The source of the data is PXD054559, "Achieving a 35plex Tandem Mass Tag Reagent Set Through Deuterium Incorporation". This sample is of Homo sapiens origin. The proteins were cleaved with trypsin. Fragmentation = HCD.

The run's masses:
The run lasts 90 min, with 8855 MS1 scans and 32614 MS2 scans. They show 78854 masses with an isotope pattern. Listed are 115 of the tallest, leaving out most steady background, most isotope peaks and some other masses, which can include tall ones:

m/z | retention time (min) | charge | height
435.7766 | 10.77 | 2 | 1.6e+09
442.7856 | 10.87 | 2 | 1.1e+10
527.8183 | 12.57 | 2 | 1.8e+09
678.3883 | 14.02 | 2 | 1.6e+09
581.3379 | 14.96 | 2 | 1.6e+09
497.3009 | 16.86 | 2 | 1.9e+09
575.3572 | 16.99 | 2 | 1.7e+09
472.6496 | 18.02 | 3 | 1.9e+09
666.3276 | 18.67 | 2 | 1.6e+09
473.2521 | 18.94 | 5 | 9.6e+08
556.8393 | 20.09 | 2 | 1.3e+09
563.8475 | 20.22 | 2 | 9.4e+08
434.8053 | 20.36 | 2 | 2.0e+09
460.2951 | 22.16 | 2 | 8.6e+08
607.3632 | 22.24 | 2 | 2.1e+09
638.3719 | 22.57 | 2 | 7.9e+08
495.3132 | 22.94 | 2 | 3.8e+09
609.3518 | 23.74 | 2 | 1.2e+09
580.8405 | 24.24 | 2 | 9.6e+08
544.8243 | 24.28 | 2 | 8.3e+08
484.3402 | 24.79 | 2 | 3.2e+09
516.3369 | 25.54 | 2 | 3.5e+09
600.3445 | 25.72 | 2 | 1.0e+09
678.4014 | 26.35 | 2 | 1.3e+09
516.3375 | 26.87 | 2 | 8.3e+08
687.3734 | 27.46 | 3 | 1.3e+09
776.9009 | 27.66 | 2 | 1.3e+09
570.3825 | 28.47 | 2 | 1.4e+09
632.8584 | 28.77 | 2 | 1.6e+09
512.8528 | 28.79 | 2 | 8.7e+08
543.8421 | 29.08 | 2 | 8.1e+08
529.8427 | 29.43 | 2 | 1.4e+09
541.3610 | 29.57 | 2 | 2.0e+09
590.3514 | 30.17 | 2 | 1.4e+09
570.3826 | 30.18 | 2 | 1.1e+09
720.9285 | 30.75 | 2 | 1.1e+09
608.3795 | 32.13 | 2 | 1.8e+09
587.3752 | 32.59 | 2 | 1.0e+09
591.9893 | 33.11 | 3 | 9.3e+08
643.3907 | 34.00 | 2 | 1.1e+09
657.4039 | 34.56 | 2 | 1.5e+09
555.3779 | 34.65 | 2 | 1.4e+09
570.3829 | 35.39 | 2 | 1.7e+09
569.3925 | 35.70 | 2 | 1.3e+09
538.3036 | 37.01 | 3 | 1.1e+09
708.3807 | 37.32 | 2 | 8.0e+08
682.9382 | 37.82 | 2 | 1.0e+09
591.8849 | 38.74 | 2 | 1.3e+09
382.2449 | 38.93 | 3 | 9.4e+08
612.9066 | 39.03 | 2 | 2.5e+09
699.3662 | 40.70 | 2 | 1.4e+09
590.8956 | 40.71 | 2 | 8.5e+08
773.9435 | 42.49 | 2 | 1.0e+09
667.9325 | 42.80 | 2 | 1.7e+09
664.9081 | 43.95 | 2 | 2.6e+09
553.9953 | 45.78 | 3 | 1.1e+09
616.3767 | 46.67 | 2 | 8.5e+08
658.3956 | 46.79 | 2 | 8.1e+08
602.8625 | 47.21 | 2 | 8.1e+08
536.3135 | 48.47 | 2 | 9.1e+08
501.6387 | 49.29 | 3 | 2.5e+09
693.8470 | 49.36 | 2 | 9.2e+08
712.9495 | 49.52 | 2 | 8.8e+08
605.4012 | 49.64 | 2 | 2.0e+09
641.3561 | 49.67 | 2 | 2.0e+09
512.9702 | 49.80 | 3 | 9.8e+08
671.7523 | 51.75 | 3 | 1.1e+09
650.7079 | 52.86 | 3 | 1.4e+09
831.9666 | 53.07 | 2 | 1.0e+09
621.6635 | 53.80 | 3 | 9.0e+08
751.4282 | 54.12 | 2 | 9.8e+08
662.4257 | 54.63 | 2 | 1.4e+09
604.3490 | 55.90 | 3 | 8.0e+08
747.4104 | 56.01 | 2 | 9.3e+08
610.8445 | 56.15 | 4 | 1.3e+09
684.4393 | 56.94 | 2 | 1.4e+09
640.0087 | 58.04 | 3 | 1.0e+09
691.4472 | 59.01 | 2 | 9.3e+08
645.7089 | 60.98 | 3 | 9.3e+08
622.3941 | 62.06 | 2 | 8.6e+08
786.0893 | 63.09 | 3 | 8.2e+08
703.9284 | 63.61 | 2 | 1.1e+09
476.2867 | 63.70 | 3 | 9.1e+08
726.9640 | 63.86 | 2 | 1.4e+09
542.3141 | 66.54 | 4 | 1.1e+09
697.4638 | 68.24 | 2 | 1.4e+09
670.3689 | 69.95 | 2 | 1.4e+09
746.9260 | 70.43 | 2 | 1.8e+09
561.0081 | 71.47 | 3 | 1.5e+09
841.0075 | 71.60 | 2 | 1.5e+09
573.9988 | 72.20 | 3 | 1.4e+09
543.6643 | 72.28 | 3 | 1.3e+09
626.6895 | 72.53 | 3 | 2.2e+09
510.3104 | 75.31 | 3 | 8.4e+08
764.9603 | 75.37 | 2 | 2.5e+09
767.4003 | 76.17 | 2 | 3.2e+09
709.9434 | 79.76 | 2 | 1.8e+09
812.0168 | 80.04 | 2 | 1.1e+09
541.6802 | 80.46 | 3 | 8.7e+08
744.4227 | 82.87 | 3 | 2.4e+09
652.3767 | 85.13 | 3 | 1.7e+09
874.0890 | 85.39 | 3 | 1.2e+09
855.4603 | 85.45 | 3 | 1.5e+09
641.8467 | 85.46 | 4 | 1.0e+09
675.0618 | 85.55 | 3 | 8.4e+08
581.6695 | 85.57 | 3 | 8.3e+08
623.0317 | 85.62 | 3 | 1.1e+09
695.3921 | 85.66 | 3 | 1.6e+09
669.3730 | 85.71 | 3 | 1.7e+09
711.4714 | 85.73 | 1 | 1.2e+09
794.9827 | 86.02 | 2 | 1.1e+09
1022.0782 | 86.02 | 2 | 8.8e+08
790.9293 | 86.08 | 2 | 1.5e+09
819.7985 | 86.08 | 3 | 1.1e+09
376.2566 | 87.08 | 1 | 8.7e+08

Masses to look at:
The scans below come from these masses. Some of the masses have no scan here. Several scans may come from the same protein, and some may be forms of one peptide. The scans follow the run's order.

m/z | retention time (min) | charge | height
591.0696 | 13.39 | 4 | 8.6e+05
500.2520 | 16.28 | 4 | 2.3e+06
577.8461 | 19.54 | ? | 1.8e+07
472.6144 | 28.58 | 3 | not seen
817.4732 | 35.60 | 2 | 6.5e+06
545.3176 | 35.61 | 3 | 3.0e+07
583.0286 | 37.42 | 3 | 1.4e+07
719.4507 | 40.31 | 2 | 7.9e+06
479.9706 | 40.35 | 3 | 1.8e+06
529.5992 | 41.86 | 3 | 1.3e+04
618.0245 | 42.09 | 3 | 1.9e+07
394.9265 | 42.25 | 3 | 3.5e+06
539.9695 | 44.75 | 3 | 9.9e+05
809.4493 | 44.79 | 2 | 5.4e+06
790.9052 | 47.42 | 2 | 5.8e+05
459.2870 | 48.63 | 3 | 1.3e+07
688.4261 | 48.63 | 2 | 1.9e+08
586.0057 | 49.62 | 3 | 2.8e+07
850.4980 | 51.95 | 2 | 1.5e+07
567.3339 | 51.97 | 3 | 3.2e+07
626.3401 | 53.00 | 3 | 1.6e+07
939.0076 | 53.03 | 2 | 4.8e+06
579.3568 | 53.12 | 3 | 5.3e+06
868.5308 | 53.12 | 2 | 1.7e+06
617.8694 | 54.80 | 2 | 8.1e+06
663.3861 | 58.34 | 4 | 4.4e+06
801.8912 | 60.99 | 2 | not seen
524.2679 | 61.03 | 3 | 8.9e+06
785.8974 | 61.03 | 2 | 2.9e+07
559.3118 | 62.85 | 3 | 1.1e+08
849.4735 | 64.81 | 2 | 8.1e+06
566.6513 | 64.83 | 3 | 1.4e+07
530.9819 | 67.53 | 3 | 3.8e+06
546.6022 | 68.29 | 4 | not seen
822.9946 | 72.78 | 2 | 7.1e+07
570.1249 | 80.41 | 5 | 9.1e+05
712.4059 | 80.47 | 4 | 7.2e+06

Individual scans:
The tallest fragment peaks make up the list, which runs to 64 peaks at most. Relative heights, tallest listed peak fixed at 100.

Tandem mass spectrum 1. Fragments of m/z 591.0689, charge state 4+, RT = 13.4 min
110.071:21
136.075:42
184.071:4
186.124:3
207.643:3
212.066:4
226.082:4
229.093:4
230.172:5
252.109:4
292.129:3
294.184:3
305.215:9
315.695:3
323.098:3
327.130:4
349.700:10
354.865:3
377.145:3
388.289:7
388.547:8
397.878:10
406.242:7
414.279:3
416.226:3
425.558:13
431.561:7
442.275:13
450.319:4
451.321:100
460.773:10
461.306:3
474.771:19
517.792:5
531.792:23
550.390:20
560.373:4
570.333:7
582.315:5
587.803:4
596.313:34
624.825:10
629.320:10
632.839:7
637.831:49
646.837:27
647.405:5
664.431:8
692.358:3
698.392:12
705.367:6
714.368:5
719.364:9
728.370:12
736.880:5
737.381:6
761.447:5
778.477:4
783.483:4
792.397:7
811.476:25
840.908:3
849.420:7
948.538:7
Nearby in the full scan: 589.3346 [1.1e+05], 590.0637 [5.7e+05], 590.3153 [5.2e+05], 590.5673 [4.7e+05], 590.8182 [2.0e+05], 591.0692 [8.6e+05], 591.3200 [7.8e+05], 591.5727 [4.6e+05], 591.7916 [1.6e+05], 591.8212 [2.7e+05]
Sequence: [+304.2071]-HQQLHNETYQNNVK[+304.2071]
ID confidence: 0.99
Protein: Zinc finger protein 770 (ZNF770, Q6IQ21)
Peaks accounted for: {"110.071": "imm. H", "136.075": "imm. Y", "229.093": "NN internal", "252.109": "HN internal", "292.129": "YQ internal", "305.215": "whole tag", "349.700": "b3++", "354.865": "b6+++", "397.878": "b7+++", "406.242": "b4++", "414.279": "a1", "431.561": "b8+++", "442.275": "b1", "451.321": "y1", "474.771": "b5++", "531.792": "b6++", "550.390": "y2", "570.333": "b2", "587.803": "b7-NH3++", "596.313": "b7++", "637.831": "b8-H2O++", "646.837": "b8++", "647.405": "y3-NH3", "664.431": "y3", "698.392": "b3", "719.364": "b9-H2O++", "728.370": "b9++", "761.447": "y4-NH3", "778.477": "y4", "783.483": "a4", "792.397": "b10++", "811.476": "b4", "840.908": "b11-NH3++", "849.420": "b11++", "948.538": "b5"}

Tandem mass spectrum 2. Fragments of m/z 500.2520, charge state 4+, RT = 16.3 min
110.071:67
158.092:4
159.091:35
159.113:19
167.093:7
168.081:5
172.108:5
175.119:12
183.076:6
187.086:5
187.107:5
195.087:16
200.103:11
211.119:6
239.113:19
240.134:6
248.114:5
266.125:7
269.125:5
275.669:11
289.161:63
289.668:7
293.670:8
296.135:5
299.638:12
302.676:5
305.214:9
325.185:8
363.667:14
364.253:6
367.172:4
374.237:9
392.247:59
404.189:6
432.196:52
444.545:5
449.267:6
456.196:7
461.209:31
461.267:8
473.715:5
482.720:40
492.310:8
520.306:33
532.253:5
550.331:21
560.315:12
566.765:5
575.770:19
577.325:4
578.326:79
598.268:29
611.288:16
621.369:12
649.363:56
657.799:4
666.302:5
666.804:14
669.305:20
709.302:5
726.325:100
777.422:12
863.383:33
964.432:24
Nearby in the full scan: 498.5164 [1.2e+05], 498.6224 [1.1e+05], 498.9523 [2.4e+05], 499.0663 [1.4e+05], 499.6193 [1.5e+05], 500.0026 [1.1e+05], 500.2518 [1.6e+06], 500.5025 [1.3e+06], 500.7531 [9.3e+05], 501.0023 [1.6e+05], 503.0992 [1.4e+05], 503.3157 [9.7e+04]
Sequence: [+304.2071]-SWAQASVTHGAHGDGGR
ID confidence: 0.99
Protein: Protein PRRC2A (PRRC2A, P48634)
Peaks accounted for: {"110.071": "imm. H", "158.092": "y1-NH3", "159.091": "imm. W", "159.113": "SV-CO internal", "167.093": "HG-CO internal", "172.108": "AQ-CO internal", "175.119": "y1", "187.107": "SV internal", "195.087": "HG internal", "200.103": "AQ internal", "211.119": "TH-CO internal", "239.113": "TH internal", "266.125": "HGA internal", "289.161": "y3", "296.135": "THG internal", "299.638": "y6++", "305.214": "whole tag", "363.667": "y8++", "364.253": "a1", "367.172": "THGA internal", "392.247": "b1", "404.189": "y4", "432.196": "y9++", "461.209": "y5", "473.715": "y10-H2O++", "482.720": "y10++", "532.253": "y11++", "550.331": "a2", "560.315": "b2-H2O", "566.765": "y12-H2O++", "575.770": "y12++", "578.326": "b2", "598.268": "y6", "611.288": "y13++", "621.369": "a3", "649.363": "b3", "666.804": "y14-NH3++", "669.305": "y7", "709.302": "y8-NH3", "726.325": "y8", "777.422": "b4", "863.383": "y9", "964.432": "y10"}

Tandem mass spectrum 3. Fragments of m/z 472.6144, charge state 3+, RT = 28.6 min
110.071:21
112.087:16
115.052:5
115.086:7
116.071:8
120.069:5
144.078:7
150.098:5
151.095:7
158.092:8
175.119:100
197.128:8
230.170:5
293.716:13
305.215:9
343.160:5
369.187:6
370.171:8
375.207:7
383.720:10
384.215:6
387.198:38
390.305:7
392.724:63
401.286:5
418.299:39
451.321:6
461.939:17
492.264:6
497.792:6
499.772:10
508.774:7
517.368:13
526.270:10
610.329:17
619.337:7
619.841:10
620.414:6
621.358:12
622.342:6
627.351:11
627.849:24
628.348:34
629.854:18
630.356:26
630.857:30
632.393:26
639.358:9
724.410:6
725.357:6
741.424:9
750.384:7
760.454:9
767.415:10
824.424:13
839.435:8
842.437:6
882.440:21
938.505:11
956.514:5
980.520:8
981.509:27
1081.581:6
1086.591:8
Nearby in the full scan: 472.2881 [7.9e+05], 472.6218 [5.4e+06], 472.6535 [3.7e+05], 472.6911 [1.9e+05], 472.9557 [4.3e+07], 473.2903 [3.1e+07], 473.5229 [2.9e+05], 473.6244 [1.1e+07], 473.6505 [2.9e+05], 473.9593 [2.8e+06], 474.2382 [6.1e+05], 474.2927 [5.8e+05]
Sequence: [+304.2071]-IVDQIRPDR
ID confidence: 0.99
Protein: Probable ATP-dependent RNA helicase DDX5 (DDX5, P17844) (or a close relative)
Peaks accounted for: {"112.087": "imm. R-NH3", "158.092": "y1-NH3", "175.119": "y1", "305.215": "whole tag", "343.160": "VDQ internal", "369.187": "y3-H2O", "370.171": "y3-NH3", "383.720": "y6-H2O++", "384.215": "y6-NH3++", "387.198": "y3", "390.305": "a1", "392.724": "y6++", "418.299": "b1", "499.772": "y8++", "517.368": "b2", "526.270": "y4-NH3", "621.358": "b8++", "632.393": "b3", "639.358": "y5-NH3", "760.454": "b4", "767.415": "y6-NH3", "882.440": "y7-NH3", "980.520": "y8-H2O", "981.509": "y8-NH3"}

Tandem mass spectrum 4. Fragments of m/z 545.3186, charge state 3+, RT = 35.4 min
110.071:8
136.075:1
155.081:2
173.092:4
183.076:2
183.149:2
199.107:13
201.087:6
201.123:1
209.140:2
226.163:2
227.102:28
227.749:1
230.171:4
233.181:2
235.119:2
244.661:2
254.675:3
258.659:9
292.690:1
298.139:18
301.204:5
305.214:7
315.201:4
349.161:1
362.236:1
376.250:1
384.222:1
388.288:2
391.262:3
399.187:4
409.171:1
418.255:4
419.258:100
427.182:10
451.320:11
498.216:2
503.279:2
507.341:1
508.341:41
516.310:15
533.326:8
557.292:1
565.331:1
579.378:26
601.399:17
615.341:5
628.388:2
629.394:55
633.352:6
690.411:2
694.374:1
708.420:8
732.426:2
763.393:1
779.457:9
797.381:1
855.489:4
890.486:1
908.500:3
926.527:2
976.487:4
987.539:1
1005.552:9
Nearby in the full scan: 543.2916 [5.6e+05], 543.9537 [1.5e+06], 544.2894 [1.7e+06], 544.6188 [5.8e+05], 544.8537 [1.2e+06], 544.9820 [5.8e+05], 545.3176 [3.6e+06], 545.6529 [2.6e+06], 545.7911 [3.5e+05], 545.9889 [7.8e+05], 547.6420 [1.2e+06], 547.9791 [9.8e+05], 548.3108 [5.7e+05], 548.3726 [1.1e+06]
Sequence: [+304.2071]-NPLPEAEAGK[+304.2071]
ID confidence: 0.99
Protein: Splicing factor, suppressor of white-apricot homolog (SFSWAP, Q12872)
Peaks accounted for: {"173.092": "EA-CO internal", "183.076": "EA-H2O internal", "199.107": "PE-CO internal", "201.087": "EA internal", "226.163": "y1++", "227.102": "PE internal", "254.675": "y2++", "298.139": "PEA internal", "305.214": "whole tag", "391.262": "a1", "419.258": "b1", "427.182": "PEAE internal", "451.320": "y1", "498.216": "PEAEA internal", "503.279": "y7++", "508.341": "y2", "516.310": "b2", "579.378": "y3", "601.399": "a3", "629.394": "b3", "690.411": "y4-H2O", "708.420": "y4", "779.457": "y5", "855.489": "b5", "890.486": "y6-H2O", "908.500": "y6", "926.527": "b6", "987.539": "y7-H2O", "1005.552": "y7"}

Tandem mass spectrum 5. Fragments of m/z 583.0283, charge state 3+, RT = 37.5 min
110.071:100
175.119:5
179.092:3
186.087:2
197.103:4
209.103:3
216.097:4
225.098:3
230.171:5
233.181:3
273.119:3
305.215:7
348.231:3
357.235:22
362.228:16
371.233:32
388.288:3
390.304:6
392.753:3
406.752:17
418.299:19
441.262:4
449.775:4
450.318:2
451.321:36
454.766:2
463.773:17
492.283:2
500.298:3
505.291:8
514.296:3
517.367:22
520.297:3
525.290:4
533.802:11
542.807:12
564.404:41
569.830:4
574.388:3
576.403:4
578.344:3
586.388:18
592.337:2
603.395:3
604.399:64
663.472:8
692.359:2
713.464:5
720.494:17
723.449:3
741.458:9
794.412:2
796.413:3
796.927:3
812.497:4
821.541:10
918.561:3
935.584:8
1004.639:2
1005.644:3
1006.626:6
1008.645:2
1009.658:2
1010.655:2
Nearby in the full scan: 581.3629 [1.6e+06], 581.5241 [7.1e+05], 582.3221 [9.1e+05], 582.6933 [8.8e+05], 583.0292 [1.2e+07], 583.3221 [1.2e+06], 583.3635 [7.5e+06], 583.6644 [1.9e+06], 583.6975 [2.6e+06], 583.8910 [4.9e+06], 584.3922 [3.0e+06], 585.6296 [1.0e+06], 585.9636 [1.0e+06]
Sequence: [+304.2071]-IVSHANTGVLK[+304.2071]
ID confidence: 0.99
Protein: Focadhesin (FOCAD, Q5VW36)
Peaks accounted for: {"110.071": "imm. H", "186.087": "AN internal", "197.103": "SH-CO internal", "209.103": "HA internal", "216.097": "NT internal", "225.098": "SH internal", "273.119": "NTG internal", "305.215": "whole tag", "362.228": "b4-H2O++", "371.233": "b4++", "390.304": "a1", "406.752": "b5++", "418.299": "b1", "451.321": "y1", "454.766": "b6-H2O++", "463.773": "b6++", "505.291": "b7-H2O++", "514.296": "b7++", "517.367": "b2", "533.802": "b8-H2O++", "542.807": "b8++", "564.404": "y2", "576.403": "a3", "586.388": "b3-H2O", "592.337": "b9++", "604.399": "b3", "663.472": "y3", "713.464": "a4", "720.494": "y4", "723.449": "b4-H2O", "741.458": "b4", "812.497": "b5", "821.541": "y5", "918.561": "y6-NH3", "935.584": "y6", "1006.626": "y7"}

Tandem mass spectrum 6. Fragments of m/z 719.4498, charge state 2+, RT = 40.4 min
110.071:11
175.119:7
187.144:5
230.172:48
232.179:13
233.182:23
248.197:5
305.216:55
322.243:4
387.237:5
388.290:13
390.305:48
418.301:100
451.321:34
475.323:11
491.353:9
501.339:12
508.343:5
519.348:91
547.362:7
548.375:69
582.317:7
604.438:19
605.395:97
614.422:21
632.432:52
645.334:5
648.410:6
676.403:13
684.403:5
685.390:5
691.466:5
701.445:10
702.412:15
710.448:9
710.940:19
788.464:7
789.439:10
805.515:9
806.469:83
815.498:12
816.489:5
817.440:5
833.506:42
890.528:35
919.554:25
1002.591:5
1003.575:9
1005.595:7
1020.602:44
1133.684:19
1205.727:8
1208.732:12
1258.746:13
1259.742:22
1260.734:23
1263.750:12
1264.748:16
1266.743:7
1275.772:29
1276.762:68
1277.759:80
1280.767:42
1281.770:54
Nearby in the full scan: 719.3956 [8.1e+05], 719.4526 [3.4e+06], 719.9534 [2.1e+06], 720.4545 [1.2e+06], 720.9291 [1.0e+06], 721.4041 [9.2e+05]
Sequence: [+304.2071]-LTISNGPK[+304.2071]
ID confidence: 0.99
Protein: Ubiquitin carboxyl-terminal hydrolase 10 (USP10, Q14694)
Peaks accounted for: {"305.216": "whole tag", "390.305": "a1", "418.301": "b1", "451.321": "y1", "491.353": "a2", "501.339": "b2-H2O", "519.348": "b2", "548.375": "y2", "604.438": "a3", "605.395": "y3", "614.422": "b3-H2O", "632.432": "b3", "702.412": "y4-NH3", "710.448": "p-H2O++", "710.940": "p-NH3++", "788.464": "y5-H2O", "789.439": "y5-NH3", "805.515": "a5", "806.469": "y5", "815.498": "b5-H2O", "833.506": "b5", "890.528": "b6", "919.554": "y6", "1002.591": "y7-H2O", "1003.575": "y7-NH3", "1020.602": "y7"}

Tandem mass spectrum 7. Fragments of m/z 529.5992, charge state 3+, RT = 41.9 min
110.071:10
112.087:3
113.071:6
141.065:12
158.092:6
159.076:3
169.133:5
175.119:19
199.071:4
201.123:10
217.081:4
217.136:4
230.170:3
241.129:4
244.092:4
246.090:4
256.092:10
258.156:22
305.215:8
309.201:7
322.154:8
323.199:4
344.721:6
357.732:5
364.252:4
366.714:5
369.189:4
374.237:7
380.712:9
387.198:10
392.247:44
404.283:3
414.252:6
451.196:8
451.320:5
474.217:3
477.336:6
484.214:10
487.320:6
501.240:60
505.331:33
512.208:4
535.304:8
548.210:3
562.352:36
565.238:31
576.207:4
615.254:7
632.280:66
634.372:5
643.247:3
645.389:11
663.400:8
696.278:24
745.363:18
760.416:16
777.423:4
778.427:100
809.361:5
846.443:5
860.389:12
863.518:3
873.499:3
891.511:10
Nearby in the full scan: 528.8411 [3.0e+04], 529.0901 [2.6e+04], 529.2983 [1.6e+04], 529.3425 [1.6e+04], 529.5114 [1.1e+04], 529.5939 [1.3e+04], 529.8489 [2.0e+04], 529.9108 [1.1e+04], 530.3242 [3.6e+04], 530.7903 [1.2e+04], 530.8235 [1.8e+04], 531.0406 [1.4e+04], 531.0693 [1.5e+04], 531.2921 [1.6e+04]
Sequence: [+304.2071]-SLGTDLMNEM[+15.9949]R
ID confidence: 0.99
Protein: Integrin beta-1 (ITGB1, P05556)
Peaks accounted for: {"112.087": "imm. R-NH3", "141.065": "GT-H2O internal", "158.092": "y1-NH3", "159.076": "GT internal", "175.119": "y1", "199.071": "TD-H2O internal", "217.081": "TD internal", "244.092": "NE internal", "246.090": "MN internal", "258.156": "y2-CH4SO", "305.215": "whole tag", "322.154": "y2", "364.252": "a1", "387.198": "y3-CH4SO", "392.247": "b1", "451.196": "y3", "477.336": "a2", "487.320": "b2-H2O", "501.240": "y4-CH4SO", "505.331": "b2", "548.210": "y4-NH3", "562.352": "b3", "565.238": "y4", "632.280": "y5-CH4SO", "645.389": "b4-H2O", "663.400": "b4", "696.278": "y5", "745.363": "y6-CH4SO", "760.416": "b5-H2O", "778.427": "b5", "809.361": "y6", "860.389": "y7-CH4SO", "863.518": "a6", "873.499": "b6-H2O", "891.511": "b6"}

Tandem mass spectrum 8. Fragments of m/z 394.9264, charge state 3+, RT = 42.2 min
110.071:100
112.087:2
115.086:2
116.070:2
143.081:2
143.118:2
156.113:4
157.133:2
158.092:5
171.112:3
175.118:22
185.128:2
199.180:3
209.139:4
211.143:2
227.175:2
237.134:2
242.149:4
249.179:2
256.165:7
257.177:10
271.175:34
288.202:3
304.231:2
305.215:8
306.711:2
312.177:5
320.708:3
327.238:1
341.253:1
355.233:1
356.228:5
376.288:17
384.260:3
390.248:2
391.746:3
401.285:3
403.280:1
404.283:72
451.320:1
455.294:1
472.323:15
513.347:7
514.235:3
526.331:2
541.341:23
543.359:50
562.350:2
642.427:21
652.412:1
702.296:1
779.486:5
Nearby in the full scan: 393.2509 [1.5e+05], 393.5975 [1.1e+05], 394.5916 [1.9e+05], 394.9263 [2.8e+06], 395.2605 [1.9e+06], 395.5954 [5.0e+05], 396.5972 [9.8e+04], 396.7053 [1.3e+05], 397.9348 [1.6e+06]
Sequence: [+304.2071]-VHVAALLR
ID confidence: 0.99
Protein: Focadhesin (FOCAD, Q5VW36)
Peaks accounted for: {"110.071": "imm. H", "112.087": "imm. R-NH3", "115.086": "AA-CO internal", "143.081": "AA internal", "143.118": "VA-CO internal", "157.133": "AL-CO internal", "158.092": "y1-NH3", "171.112": "VA internal", "175.118": "y1", "185.128": "AL internal", "199.180": "LL-CO internal", "209.139": "HV-CO internal", "227.175": "LL internal", "237.134": "HV internal", "242.149": "VAA internal", "256.165": "AAL internal", "271.175": "b2++", "288.202": "y2", "305.215": "whole tag", "320.708": "b3++", "355.233": "VAAL internal", "356.228": "b4++", "376.288": "a1", "384.260": "y3-NH3", "390.248": "y7++", "391.746": "b5++", "401.285": "y3", "404.283": "b1", "455.294": "y4-NH3", "472.323": "y4", "513.347": "a2", "526.331": "y5-NH3", "541.341": "b2", "543.359": "y5", "642.427": "y6", "779.486": "y7"}

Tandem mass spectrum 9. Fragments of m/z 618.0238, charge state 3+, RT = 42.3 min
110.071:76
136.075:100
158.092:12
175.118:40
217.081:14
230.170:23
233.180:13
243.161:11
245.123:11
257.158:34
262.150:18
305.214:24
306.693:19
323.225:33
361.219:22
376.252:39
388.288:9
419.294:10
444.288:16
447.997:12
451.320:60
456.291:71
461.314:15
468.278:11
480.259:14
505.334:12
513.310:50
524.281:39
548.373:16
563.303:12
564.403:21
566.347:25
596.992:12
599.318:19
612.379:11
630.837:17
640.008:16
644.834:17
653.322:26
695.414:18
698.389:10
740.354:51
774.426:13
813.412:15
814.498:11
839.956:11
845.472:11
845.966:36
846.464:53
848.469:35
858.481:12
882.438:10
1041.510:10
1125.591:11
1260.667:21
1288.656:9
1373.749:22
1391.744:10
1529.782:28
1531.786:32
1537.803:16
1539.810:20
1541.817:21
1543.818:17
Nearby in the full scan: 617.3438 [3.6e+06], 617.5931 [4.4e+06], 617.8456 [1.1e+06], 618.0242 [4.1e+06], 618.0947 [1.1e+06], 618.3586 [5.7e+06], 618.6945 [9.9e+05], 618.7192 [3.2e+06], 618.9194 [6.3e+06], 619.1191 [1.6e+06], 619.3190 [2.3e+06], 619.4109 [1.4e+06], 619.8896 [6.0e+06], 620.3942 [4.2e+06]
Sequence: [+304.2071]-RPPGYYSYLK[+304.2071]
ID confidence: 0.99
Protein: Ubiquitin carboxyl-terminal hydrolase 10 (USP10, Q14694)
Peaks accounted for: {"136.075": "imm. Y", "305.214": "whole tag", "451.320": "y1", "461.314": "b1", "563.303": "b7++", "564.403": "y2", "644.834": "b8++", "695.414": "b4-NH3", "814.498": "y4", "858.481": "b5-NH3", "1125.591": "b7", "1260.667": "a8", "1288.656": "b8", "1373.749": "y9-H2O", "1391.744": "y9"}

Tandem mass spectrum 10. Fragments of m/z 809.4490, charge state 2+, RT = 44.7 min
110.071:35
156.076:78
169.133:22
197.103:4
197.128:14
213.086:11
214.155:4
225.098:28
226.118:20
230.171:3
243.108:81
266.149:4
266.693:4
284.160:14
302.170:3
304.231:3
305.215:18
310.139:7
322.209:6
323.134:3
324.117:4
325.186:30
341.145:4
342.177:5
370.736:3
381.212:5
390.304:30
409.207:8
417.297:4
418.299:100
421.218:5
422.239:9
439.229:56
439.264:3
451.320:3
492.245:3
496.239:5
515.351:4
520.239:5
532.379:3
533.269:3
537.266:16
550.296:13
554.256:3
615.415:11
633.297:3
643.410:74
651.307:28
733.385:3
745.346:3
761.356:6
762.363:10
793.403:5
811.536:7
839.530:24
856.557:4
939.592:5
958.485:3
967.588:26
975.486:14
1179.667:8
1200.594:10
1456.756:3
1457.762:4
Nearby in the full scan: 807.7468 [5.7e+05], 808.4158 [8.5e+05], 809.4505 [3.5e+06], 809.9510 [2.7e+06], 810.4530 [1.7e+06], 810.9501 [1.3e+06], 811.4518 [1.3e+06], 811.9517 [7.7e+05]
Sequence: [+304.2071]-LPQPVQPDPVSH
ID confidence: 0.99
Protein: Integrin beta-1 (ITGB1, P05556)
Peaks accounted for: {"110.071": "imm. H", "156.076": "y1", "169.133": "PV-CO internal", "197.128": "PV internal", "213.086": "PD internal", "225.098": "y2-H2O", "226.118": "PQ internal", "243.108": "y2", "266.149": "PVS-H2O internal", "284.160": "PVS internal", "305.215": "whole tag", "310.139": "PDP internal", "325.186": "QPV internal", "341.145": "QPD internal", "342.177": "y3", "390.304": "a1", "409.207": "PDPV internal", "418.299": "b1", "421.218": "y4-H2O", "422.239": "PQPV internal", "439.229": "y4", "496.239": "PDPVS internal", "515.351": "b2", "537.266": "PVQPD internal", "550.296": "PQPVQ internal", "554.256": "y5", "615.415": "a3", "633.297": "y6-H2O", "643.410": "b3", "651.307": "y6", "761.356": "y7-H2O", "811.536": "a5", "839.530": "b5", "939.592": "a6", "967.588": "b6", "975.486": "y9", "1179.667": "b8", "1200.594": "y11"}

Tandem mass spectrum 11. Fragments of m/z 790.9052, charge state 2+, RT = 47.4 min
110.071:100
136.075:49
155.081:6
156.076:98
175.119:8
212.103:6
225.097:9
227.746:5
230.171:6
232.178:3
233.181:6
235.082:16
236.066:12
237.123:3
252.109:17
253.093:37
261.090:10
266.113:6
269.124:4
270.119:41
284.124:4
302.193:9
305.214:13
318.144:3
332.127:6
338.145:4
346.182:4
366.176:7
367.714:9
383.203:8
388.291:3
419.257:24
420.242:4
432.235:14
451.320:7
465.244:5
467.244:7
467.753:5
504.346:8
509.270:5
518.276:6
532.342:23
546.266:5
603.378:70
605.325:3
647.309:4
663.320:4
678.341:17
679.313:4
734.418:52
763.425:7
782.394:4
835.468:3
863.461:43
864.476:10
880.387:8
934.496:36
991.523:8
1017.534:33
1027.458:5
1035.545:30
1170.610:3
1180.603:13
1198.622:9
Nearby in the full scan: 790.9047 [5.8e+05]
Sequence: [+304.2071]-NLAMEATYINH
ID confidence: 0.99
Protein: Eukaryotic translation initiation factor 3 subunit D (EIF3D, O15371)
Peaks accounted for: {"110.071": "imm. H", "136.075": "imm. Y", "156.076": "y1", "252.109": "y2-H2O", "253.093": "y2-NH3", "261.090": "ME internal", "270.119": "y2", "305.214": "whole tag", "332.127": "AME internal", "366.176": "y3-NH3", "383.203": "y3", "419.257": "b1", "504.346": "a2", "532.342": "b2", "546.266": "y4", "603.378": "b3", "647.309": "y5", "734.418": "b4", "782.394": "p-NH3++", "835.468": "a5", "863.461": "b5", "934.496": "b6", "1017.534": "b7-H2O", "1035.545": "b7", "1180.603": "b8-H2O"}

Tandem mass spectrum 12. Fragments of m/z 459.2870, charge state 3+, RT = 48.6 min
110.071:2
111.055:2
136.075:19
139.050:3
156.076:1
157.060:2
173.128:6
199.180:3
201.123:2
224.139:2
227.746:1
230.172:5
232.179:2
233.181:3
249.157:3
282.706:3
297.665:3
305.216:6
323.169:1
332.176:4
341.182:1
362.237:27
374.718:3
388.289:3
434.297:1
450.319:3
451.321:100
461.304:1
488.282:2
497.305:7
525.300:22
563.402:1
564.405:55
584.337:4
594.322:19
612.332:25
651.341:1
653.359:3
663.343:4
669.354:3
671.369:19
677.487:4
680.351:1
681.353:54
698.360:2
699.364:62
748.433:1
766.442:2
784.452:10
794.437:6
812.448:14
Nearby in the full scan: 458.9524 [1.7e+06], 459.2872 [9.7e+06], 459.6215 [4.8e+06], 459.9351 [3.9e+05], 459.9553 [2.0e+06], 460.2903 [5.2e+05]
Sequence: [+304.2071]-GYSSLLK[+304.2071]
ID confidence: 0.99
Protein: Probable ATP-dependent RNA helicase DDX5 (DDX5, P17844)
Peaks accounted for: {"136.075": "imm. Y", "173.128": "SL-CO internal", "201.123": "SL internal", "282.706": "y2++", "305.216": "whole tag", "362.237": "b1", "434.297": "y1-NH3", "451.321": "y1", "497.305": "a2", "525.300": "b2", "564.405": "y2", "584.337": "a3", "594.322": "b3-H2O", "612.332": "b3", "671.369": "a4", "677.487": "y3", "681.353": "b4-H2O", "699.364": "b4", "784.452": "a5", "794.437": "b5-H2O", "812.448": "b5"}

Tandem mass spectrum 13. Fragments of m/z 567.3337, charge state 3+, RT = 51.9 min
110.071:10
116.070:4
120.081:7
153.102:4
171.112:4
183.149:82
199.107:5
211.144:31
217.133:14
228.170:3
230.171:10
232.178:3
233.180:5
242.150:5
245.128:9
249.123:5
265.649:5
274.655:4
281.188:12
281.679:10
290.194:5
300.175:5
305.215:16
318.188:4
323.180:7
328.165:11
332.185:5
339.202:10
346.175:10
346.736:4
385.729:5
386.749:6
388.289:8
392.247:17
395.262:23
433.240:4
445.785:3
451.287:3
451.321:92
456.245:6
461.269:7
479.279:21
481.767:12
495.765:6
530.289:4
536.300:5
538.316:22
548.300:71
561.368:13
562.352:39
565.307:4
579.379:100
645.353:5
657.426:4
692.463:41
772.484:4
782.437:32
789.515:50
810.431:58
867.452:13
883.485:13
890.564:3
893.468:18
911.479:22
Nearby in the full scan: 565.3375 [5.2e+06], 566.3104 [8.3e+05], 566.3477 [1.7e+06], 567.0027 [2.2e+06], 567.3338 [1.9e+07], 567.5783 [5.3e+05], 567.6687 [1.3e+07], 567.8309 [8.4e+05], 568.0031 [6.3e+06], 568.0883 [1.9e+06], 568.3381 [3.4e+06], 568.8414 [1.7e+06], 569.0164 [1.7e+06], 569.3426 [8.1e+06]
Sequence: [+304.2071]-SSSPFTPLQK[+304.2071]
ID confidence: 0.99
Protein: U3 small nucleolar RNA-associated protein 25 homolog (UTP25, Q68CQ4)
Peaks accounted for: {"120.081": "imm. F", "171.112": "TP-CO internal", "183.149": "PL-CO internal", "199.107": "TP internal", "211.144": "PL internal", "217.133": "PF-CO internal", "242.150": "LQ internal", "245.128": "PF internal", "249.123": "FT internal", "281.679": "y2-NH3++", "290.194": "y2++", "305.215": "whole tag", "328.165": "PFT-H2O internal", "339.202": "PLQ internal", "346.175": "PFT internal", "346.736": "y3++", "386.749": "y4-NH3++", "392.247": "b1", "395.262": "y4++", "445.785": "y5++", "451.287": "a2", "451.321": "y1", "461.269": "b2-H2O", "479.279": "b2", "538.316": "a3", "548.300": "b3-H2O", "561.368": "y2-H2O", "562.352": "y2-NH3", "579.379": "y2", "645.353": "b4-H2O", "692.463": "y3", "772.484": "y4-NH3", "782.437": "a5", "789.515": "y4", "810.431": "b5", "883.485": "a6", "890.564": "y5", "893.468": "b6-H2O", "911.479": "b6"}

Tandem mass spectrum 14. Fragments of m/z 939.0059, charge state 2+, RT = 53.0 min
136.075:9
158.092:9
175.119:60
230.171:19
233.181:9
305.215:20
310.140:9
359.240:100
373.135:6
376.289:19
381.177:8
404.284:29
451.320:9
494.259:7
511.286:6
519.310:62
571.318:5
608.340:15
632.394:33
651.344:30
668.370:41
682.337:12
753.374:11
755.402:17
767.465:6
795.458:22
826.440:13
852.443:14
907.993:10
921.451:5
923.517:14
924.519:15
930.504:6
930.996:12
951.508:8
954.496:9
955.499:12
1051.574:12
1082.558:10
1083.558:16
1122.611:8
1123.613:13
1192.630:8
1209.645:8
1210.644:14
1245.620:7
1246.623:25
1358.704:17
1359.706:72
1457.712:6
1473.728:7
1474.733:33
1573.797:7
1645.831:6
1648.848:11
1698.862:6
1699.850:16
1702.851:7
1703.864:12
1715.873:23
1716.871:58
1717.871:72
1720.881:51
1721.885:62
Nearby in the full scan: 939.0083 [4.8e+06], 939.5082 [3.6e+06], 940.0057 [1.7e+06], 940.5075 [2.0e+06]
Sequence: [+304.2071]-VDLYQQASPPDALR
ID confidence: 0.99
Protein: Protein PRRC2A (PRRC2A, P48634)
Peaks accounted for: {"136.075": "imm. Y", "158.092": "y1-NH3", "175.119": "y1", "305.215": "whole tag", "310.140": "PPD internal", "359.240": "y3", "376.289": "a1", "381.177": "PPDA internal", "404.284": "b1", "494.259": "PPDAL internal", "519.310": "b2", "571.318": "y5", "632.394": "b3", "651.344": "y6-NH3", "668.370": "y6", "755.402": "y7", "767.465": "a4", "795.458": "b4", "826.440": "y8", "923.517": "b5", "924.519": "b5 isotope", "930.504": "p-NH3++", "954.496": "y9", "1051.574": "b6", "1082.558": "y10", "1122.611": "b7", "1209.645": "b8", "1245.620": "y11", "1358.704": "y12", "1473.728": "y13"}

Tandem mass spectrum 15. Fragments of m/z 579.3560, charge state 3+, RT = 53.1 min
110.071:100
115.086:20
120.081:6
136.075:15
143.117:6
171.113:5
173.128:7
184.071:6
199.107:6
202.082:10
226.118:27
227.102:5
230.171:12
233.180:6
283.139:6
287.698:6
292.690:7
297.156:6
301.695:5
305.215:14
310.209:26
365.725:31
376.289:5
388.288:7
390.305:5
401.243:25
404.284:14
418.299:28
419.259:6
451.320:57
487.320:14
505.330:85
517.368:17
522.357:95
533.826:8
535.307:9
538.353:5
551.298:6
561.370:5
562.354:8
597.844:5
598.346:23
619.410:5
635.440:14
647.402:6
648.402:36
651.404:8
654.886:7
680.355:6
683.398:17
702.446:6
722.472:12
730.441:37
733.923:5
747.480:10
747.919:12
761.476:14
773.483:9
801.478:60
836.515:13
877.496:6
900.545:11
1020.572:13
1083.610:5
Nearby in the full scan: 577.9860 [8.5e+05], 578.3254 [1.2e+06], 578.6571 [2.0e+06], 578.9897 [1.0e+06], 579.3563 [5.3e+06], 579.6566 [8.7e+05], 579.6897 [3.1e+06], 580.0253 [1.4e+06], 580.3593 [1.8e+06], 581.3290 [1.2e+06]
Sequence: [+304.2071]-LSPQAVNSIAK[+304.2071]
ID confidence: 0.99
Protein: Sorcin (SRI, P30626)
Peaks accounted for: {"143.117": "AV-CO internal", "171.113": "AV internal", "184.071": "NS-H2O internal", "202.082": "NS internal", "226.118": "PQ internal", "297.156": "PQA internal", "305.215": "whole tag", "390.305": "a1", "418.299": "b1", "451.320": "y1", "487.320": "b2-H2O", "505.330": "b2", "522.357": "y2", "635.440": "y3", "702.446": "a4", "722.472": "y4", "730.441": "b4", "773.483": "a5", "801.478": "b5", "836.515": "y5", "900.545": "b6", "1083.610": "b8-H2O"}

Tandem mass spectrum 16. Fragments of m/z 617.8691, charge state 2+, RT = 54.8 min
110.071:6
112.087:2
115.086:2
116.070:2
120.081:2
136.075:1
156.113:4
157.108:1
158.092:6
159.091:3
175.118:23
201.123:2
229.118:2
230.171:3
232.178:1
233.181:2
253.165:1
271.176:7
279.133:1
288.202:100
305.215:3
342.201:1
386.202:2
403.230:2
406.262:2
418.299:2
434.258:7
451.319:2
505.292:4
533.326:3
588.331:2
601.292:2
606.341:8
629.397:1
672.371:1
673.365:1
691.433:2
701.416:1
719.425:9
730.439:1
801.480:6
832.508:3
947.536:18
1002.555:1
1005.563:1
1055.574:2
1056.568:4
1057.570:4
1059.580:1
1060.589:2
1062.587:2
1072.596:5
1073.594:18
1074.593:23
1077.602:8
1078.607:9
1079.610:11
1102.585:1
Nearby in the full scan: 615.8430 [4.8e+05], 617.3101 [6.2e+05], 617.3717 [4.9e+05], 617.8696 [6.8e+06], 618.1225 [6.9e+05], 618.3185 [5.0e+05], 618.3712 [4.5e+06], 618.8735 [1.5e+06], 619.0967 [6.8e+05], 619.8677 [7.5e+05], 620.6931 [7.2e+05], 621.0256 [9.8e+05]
Sequence: [+304.2071]-EATLLDLR
ID confidence: 0.99
Protein: Trafficking protein particle complex subunit 10 (TRAPPC10, P48553)
Peaks accounted for: {"112.087": "imm. R-NH3", "157.108": "y1-H2O", "158.092": "y1-NH3", "175.118": "y1", "201.123": "LD-CO internal", "229.118": "LD internal", "271.176": "y2-NH3", "288.202": "y2", "305.215": "whole tag", "342.201": "LLD internal", "386.202": "y3-NH3", "403.230": "y3", "406.262": "a1", "434.258": "b1", "505.292": "b2", "588.331": "b3-H2O", "606.341": "b3", "629.397": "y5", "691.433": "a4", "701.416": "b4-H2O", "719.425": "b4", "730.439": "y6", "801.480": "y7", "832.508": "b5", "947.536": "b6"}

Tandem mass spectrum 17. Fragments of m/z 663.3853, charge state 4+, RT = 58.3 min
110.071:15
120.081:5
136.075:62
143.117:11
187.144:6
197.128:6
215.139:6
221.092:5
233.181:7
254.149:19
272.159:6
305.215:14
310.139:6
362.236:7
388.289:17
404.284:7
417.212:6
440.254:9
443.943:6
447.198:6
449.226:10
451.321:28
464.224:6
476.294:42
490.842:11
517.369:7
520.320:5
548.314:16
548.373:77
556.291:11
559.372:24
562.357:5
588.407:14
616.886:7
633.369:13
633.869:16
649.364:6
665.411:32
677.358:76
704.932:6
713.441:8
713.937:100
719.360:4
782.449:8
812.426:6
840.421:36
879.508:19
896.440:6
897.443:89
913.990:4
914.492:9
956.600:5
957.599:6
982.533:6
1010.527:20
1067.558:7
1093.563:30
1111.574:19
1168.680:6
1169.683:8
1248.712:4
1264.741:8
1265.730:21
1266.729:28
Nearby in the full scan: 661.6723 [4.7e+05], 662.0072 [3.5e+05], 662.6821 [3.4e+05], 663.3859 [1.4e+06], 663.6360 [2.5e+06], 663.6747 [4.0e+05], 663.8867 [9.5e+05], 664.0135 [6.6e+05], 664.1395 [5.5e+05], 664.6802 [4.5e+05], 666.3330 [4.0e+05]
Sequence: [+304.2071]-GWEYGITIPPDHK[+304.2071]PK[+304.2071]
ID confidence: 0.99
Protein: Myoferlin (MYOF, Q9NZM1)
Peaks accounted for: {"110.071": "imm. H", "136.075": "imm. Y", "187.144": "IT-CO internal", "197.128": "IT-H2O internal", "215.139": "IT internal", "221.092": "YG internal", "254.149": "GIT-H2O internal", "272.159": "GIT internal", "305.215": "whole tag", "310.139": "PPD internal", "362.236": "b1", "443.943": "y6+++", "447.198": "PPDH internal", "451.321": "y1", "476.294": "y7+++", "490.842": "y3++", "520.320": "a2", "548.314": "b2", "548.373": "y2", "559.372": "y4++", "616.886": "y5++", "649.364": "a3", "665.411": "y6++", "677.358": "b3", "704.932": "y7-H2O++", "713.937": "y7++", "782.449": "PDHK[+304.2071] internal", "812.426": "a4", "840.421": "b4", "879.508": "PPDHK[+304.2071] internal", "897.443": "b5", "982.533": "a6", "1010.527": "b6", "1093.563": "b7-H2O", "1111.574": "b7"}

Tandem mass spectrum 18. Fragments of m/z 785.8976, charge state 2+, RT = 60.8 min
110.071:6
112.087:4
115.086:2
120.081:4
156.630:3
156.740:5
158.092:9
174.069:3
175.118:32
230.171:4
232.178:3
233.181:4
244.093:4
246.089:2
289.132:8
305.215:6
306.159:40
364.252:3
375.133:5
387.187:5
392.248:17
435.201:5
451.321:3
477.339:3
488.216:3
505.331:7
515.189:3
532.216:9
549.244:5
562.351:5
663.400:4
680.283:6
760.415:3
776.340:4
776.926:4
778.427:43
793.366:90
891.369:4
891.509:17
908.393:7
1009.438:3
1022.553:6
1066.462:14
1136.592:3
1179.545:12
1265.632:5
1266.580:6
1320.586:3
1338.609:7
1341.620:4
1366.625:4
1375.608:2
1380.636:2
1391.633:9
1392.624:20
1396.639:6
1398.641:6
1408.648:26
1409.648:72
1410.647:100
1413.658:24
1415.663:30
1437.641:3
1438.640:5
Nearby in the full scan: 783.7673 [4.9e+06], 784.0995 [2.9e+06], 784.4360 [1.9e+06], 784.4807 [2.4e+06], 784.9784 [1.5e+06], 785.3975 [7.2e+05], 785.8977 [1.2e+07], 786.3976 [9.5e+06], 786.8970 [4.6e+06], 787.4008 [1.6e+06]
Compared with scan 7, this peptide measures about 16.00 Da lighter. Shared peaks include scan 7's b1, b2, b3, b4, b5, b6 and y1. Shifted by that mass: that scan's y2 to 306.159, y3 to 435.201, y4 to 549.244, y5 to 680.283, y6 to 793.366.
Sequence: [+304.2071]-SLGTDLMNEMR
ID confidence: 0.99
Protein: Integrin beta-1 (ITGB1, P05556)
Peaks accounted for: {"112.087": "imm. R-NH3", "158.092": "y1-NH3", "175.118": "y1", "244.093": "NE internal", "246.089": "MN internal", "289.132": "y2-NH3", "305.215": "whole tag", "306.159": "y2", "364.252": "a1", "375.133": "MNE internal", "387.187": "LGTD internal", "392.248": "b1", "435.201": "y3", "477.339": "a2", "488.216": "LMNE internal", "505.331": "b2", "532.216": "y4-NH3", "549.244": "y4", "562.351": "b3", "663.400": "b4", "680.283": "y5", "760.415": "b5-H2O", "776.340": "y6-NH3", "778.427": "b5", "793.366": "y6", "891.369": "y7-NH3", "891.509": "b6", "908.393": "y7", "1009.438": "y8", "1022.553": "b7", "1066.462": "y9", "1136.592": "b8", "1179.545": "y10", "1265.632": "b9"}

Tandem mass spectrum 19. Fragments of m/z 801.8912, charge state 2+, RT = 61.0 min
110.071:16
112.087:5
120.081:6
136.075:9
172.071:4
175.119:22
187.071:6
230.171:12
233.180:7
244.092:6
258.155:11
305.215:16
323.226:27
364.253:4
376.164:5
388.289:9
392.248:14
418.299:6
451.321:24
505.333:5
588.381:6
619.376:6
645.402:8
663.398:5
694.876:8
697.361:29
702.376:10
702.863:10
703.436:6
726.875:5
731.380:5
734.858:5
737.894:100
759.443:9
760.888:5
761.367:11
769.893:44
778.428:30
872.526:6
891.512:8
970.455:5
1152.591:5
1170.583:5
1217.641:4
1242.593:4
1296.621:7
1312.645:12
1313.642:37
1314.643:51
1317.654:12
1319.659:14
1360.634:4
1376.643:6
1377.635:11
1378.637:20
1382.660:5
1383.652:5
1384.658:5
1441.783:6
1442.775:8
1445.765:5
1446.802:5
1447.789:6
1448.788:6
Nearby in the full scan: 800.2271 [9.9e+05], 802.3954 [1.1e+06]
Against scan 7, the neutral mass is about 15.99 Da heavier. Shared peaks include scan 7's b1, b2, b4, b5, b6 and y1.
Sequence: [+304.2071]-SLGTDLM[+15.9949]NEM[+15.9949]R
ID confidence: 0.90
Protein: Integrin beta-1 (ITGB1, P05556)
Peaks accounted for: {"112.087": "imm. R-NH3", "175.119": "y1", "258.155": "y2-CH4SO", "305.215": "whole tag", "364.253": "a1", "392.248": "b1", "505.333": "b2", "663.398": "b4", "761.367": "y6-CH4SO", "769.893": "p-CH4SO++", "778.428": "b5", "891.512": "b6", "1152.591": "b8", "1217.641": "b9-CH4SO"}

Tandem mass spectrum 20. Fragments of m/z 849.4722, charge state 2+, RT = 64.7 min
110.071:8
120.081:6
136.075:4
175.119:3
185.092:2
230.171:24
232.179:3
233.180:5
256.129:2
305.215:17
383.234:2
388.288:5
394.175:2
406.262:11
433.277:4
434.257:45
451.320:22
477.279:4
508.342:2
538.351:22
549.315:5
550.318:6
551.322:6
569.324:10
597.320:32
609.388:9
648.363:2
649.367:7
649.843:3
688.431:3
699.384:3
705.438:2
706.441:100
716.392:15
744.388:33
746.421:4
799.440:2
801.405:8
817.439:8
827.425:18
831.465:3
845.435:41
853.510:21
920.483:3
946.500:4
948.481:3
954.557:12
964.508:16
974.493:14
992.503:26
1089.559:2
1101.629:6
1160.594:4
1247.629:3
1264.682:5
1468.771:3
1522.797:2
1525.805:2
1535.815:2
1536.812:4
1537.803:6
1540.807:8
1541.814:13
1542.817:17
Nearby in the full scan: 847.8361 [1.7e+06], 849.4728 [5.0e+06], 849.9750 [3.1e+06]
Sequence: [+304.2071]-EYFTFPASK[+304.2071]
ID confidence: 0.99
Protein: Afadin (AFDN, P55196)
Peaks accounted for: {"120.081": "imm. F", "136.075": "imm. Y", "256.129": "PAS internal", "305.215": "whole tag", "406.262": "a1", "434.257": "b1", "451.320": "y1", "538.351": "y2", "551.322": "y7++", "569.324": "a2", "597.320": "b2", "609.388": "y3", "688.431": "y4-H2O", "706.441": "y4", "716.392": "a3", "744.388": "b3", "817.439": "a4", "827.425": "b4-H2O", "845.435": "b4", "853.510": "y5", "954.557": "y6", "964.508": "a5", "974.493": "b5-H2O", "992.503": "b5", "1089.559": "b6", "1101.629": "y7", "1160.594": "b7", "1247.629": "b8", "1264.682": "y8"}

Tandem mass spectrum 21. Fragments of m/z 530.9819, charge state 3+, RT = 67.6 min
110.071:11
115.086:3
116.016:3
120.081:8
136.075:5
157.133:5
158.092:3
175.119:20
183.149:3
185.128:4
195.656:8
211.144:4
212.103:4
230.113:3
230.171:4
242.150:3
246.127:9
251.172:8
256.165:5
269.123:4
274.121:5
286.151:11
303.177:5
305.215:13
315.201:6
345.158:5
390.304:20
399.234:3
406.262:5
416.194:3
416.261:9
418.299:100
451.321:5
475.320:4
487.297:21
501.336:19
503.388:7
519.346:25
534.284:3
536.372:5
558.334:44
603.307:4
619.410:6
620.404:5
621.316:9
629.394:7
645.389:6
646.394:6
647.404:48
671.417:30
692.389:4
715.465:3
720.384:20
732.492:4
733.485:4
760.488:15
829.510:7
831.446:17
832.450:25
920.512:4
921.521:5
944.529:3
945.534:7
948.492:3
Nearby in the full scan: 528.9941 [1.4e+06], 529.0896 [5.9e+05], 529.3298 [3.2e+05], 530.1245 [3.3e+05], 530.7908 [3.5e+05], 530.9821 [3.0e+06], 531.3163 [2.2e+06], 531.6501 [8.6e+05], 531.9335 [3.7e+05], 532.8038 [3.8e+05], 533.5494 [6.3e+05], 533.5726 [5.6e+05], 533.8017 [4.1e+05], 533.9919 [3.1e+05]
Sequence: [+304.2071]-ITQLC[+57.0215]LAAIQR
ID confidence: 0.99
Protein: Protein MON2 homolog (MON2, Q7Z3U7)
Peaks accounted for: {"157.133": "LA-CO internal", "158.092": "y1-NH3", "175.119": "y1", "185.128": "LA internal", "212.103": "TQ-H2O internal", "230.113": "TQ internal", "242.150": "QL internal", "246.127": "LC[+57.0215]-CO internal", "256.165": "LAA internal", "274.121": "LC[+57.0215] internal", "286.151": "y2-NH3", "303.177": "y2", "305.215": "whole tag", "345.158": "C[+57.0215]LA internal", "390.304": "a1", "399.234": "y3-NH3", "416.194": "C[+57.0215]LAA internal", "416.261": "y3", "418.299": "b1", "487.297": "y4", "501.336": "b2-H2O", "519.346": "b2", "558.334": "y5", "619.410": "a3", "629.394": "b3-H2O", "647.404": "b3", "671.417": "y6", "732.492": "a4", "760.488": "b4", "831.446": "y7", "920.512": "b5", "944.529": "y8"}

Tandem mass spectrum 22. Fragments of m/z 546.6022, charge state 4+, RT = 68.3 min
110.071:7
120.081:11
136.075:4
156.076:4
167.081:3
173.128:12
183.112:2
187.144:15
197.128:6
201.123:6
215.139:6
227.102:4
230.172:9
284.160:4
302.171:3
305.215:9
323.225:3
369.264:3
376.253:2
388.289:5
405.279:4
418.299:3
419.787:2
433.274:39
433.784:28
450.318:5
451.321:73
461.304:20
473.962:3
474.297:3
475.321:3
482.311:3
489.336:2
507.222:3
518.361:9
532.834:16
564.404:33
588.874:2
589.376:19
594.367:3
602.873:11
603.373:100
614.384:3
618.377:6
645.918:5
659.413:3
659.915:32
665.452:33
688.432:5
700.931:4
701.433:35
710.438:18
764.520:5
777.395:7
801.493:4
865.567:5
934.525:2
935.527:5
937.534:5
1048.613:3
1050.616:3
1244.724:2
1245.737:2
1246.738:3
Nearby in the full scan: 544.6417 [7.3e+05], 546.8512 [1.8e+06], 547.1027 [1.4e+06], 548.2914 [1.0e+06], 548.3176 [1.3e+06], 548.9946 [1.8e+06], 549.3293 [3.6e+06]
Sequence: [+304.2071]-K[+304.2071]EPEIITVTLK[+304.2071]
ID confidence: 0.99
Protein: Afadin (AFDN, P55196)
Peaks accounted for: {"173.128": "TV-CO internal", "183.112": "TV-H2O internal", "187.144": "IT-CO internal", "197.128": "IT-H2O internal", "201.123": "TV internal", "215.139": "IT internal", "227.102": "EP internal", "284.160": "TVT-H2O internal", "302.171": "TVT internal", "305.215": "whole tag", "369.264": "b1++", "433.784": "b2++", "451.321": "y1", "482.311": "b3++", "564.404": "y2", "594.367": "b5-H2O++", "603.373": "b5++", "659.413": "y9++", "659.915": "b6++", "665.452": "y3", "701.433": "b7-H2O++", "710.438": "b7++", "764.520": "y4", "801.493": "b9-H2O++", "865.567": "y5"}

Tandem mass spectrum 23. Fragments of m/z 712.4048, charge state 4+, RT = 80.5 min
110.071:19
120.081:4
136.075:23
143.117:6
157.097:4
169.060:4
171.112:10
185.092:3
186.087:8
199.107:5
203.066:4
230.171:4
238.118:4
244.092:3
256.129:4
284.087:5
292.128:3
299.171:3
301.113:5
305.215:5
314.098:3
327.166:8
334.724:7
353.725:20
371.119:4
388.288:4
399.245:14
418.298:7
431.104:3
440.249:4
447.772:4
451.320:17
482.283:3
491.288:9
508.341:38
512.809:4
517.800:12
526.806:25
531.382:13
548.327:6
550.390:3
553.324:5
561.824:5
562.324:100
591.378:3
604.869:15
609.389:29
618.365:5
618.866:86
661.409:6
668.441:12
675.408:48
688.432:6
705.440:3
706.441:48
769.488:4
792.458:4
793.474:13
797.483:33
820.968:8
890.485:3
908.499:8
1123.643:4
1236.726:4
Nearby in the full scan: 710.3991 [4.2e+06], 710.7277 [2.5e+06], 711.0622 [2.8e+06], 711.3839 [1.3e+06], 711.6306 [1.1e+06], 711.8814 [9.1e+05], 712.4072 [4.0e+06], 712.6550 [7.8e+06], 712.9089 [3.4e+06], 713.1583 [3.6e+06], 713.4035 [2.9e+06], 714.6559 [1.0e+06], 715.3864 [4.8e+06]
Sequence: [+304.2071]-LIHEPSAALLAYGIGQDSPTGK[+304.2071]
ID confidence: 0.99
Protein: Heat shock 70 kDa protein 14 (HSPA14, Q0VDF9)
Peaks accounted for: {"110.071": "imm. H", "136.075": "imm. Y", "143.117": "GI-CO internal", "157.097": "PS-CO internal", "171.112": "GI internal", "185.092": "PS internal", "186.087": "GQ internal", "199.107": "PT internal", "203.066": "DS internal", "238.118": "PSA-H2O internal", "244.092": "QD internal", "256.129": "PSA internal", "292.128": "AYG internal", "299.171": "IGQ internal", "301.113": "GQD internal", "305.215": "whole tag", "327.166": "PSAA internal", "334.724": "b3++", "353.725": "y4++", "399.245": "b4++", "418.298": "b1", "440.249": "PSAAL internal", "447.772": "b5++", "451.320": "y1", "482.283": "b6-H2O++", "491.288": "b6++", "508.341": "y2", "517.800": "b7-H2O++", "526.806": "b7++", "531.382": "b2", "553.324": "b8-H2O++", "562.324": "b8++", "591.378": "y3-H2O", "609.389": "y3", "618.866": "b9++", "668.441": "b3", "675.408": "b10++", "688.432": "y4-H2O", "706.441": "y4", "769.488": "a4", "792.458": "b12++", "793.474": "y5", "797.483": "b4", "820.968": "b13++", "890.485": "y6-H2O", "908.499": "y6", "1123.643": "b8", "1236.726": "b9"}

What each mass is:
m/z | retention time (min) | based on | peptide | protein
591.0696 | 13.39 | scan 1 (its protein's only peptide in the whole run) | [+304.2071]-HQQLHNETYQNNVK[+304.2071] | ZNF770 (rests on one peptide)
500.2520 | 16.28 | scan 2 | [+304.2071]-SWAQASVTHGAHGDGGR | PRRC2A
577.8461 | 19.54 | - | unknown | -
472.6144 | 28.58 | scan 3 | [+304.2071]-IVDQIRPDR | DDX5 (or a close relative)
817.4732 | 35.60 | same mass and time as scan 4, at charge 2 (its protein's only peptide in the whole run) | [+304.2071]-NPLPEAEAGK[+304.2071] | SFSWAP (rests on one peptide)
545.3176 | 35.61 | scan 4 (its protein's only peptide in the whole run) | [+304.2071]-NPLPEAEAGK[+304.2071] | SFSWAP (rests on one peptide)
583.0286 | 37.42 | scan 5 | [+304.2071]-IVSHANTGVLK[+304.2071] | FOCAD
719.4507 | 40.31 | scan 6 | [+304.2071]-LTISNGPK[+304.2071] | USP10
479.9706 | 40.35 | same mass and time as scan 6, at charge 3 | [+304.2071]-LTISNGPK[+304.2071] | USP10
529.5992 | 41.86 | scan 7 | [+304.2071]-SLGTDLMNEM[+15.9949]R | ITGB1
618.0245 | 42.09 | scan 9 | [+304.2071]-RPPGYYSYLK[+304.2071] | USP10
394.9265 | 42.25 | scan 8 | [+304.2071]-VHVAALLR | FOCAD
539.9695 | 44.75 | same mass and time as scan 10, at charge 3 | [+304.2071]-LPQPVQPDPVSH | ITGB1
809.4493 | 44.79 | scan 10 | [+304.2071]-LPQPVQPDPVSH | ITGB1
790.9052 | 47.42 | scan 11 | [+304.2071]-NLAMEATYINH | EIF3D
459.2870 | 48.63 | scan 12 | [+304.2071]-GYSSLLK[+304.2071] | DDX5
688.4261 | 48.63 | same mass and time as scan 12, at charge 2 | [+304.2071]-GYSSLLK[+304.2071] | DDX5
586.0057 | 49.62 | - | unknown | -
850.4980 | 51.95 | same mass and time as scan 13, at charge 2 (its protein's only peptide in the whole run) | [+304.2071]-SSSPFTPLQK[+304.2071] | UTP25 (rests on one peptide)
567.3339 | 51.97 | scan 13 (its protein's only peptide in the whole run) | [+304.2071]-SSSPFTPLQK[+304.2071] | UTP25 (rests on one peptide)
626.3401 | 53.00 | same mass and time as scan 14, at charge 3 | [+304.2071]-VDLYQQASPPDALR | PRRC2A
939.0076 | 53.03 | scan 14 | [+304.2071]-VDLYQQASPPDALR | PRRC2A
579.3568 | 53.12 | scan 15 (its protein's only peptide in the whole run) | [+304.2071]-LSPQAVNSIAK[+304.2071] | SRI (rests on one peptide)
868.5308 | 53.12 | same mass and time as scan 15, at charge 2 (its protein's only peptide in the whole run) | [+304.2071]-LSPQAVNSIAK[+304.2071] | SRI (rests on one peptide)
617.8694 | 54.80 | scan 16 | [+304.2071]-EATLLDLR | TRAPPC10
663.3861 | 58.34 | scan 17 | [+304.2071]-GWEYGITIPPDHK[+304.2071]PK[+304.2071] | MYOF
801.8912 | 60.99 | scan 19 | [+304.2071]-SLGTDLM[+15.9949]NEM[+15.9949]R | ITGB1
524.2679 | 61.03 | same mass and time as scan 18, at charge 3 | [+304.2071]-SLGTDLMNEMR | ITGB1
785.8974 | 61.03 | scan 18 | [+304.2071]-SLGTDLMNEMR | ITGB1
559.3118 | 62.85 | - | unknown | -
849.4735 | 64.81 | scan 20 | [+304.2071]-EYFTFPASK[+304.2071] | AFDN
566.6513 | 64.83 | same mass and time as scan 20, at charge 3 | [+304.2071]-EYFTFPASK[+304.2071] | AFDN
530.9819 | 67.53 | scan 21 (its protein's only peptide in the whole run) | [+304.2071]-ITQLC[+57.0215]LAAIQR | MON2 (rests on one peptide)
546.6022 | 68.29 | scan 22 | [+304.2071]-K[+304.2071]EPEIITVTLK[+304.2071] | AFDN
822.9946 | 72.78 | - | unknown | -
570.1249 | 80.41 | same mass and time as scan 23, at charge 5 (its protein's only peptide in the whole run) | [+304.2071]-LIHEPSAALLAYGIGQDSPTGK[+304.2071] | HSPA14 (rests on one peptide)
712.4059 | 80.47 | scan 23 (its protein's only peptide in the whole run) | [+304.2071]-LIHEPSAALLAYGIGQDSPTGK[+304.2071] | HSPA14 (rests on one peptide)

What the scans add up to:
- Scans 2 and 14: 2 peptides of Protein PRRC2A (PRRC2A, P48634). These scans cover residues 141-157 and 2106-2119 of its 2157 residues.
- Scans 3 and 12: 2 peptides of Probable ATP-dependent RNA helicase DDX5 (DDX5, P17844). These scans cover residues 265-273 and 517-523 of its 614 residues. 1 of the peptides could also come from a close relative.
- Scans 5 and 8: 2 peptides of Focadhesin (FOCAD, Q5VW36). These scans cover residues 1160-1167 and 1629-1639 of its 1801 residues.
- Scans 6 and 9: 2 peptides of Ubiquitin carboxyl-terminal hydrolase 10 (USP10, Q14694). These scans cover residues 155-164 and 553-560 of its 798 residues.
- Scans 7, 10, 18 and 19: 2 peptides of Integrin beta-1 (ITGB1, P05556). These scans cover residues 164-174 and 679-690 of its 798 residues.
- Scans 20 and 22: 2 peptides of Afadin (AFDN, P55196). These scans cover residues 1003-1013 and 1229-1237 of its 1824 residues.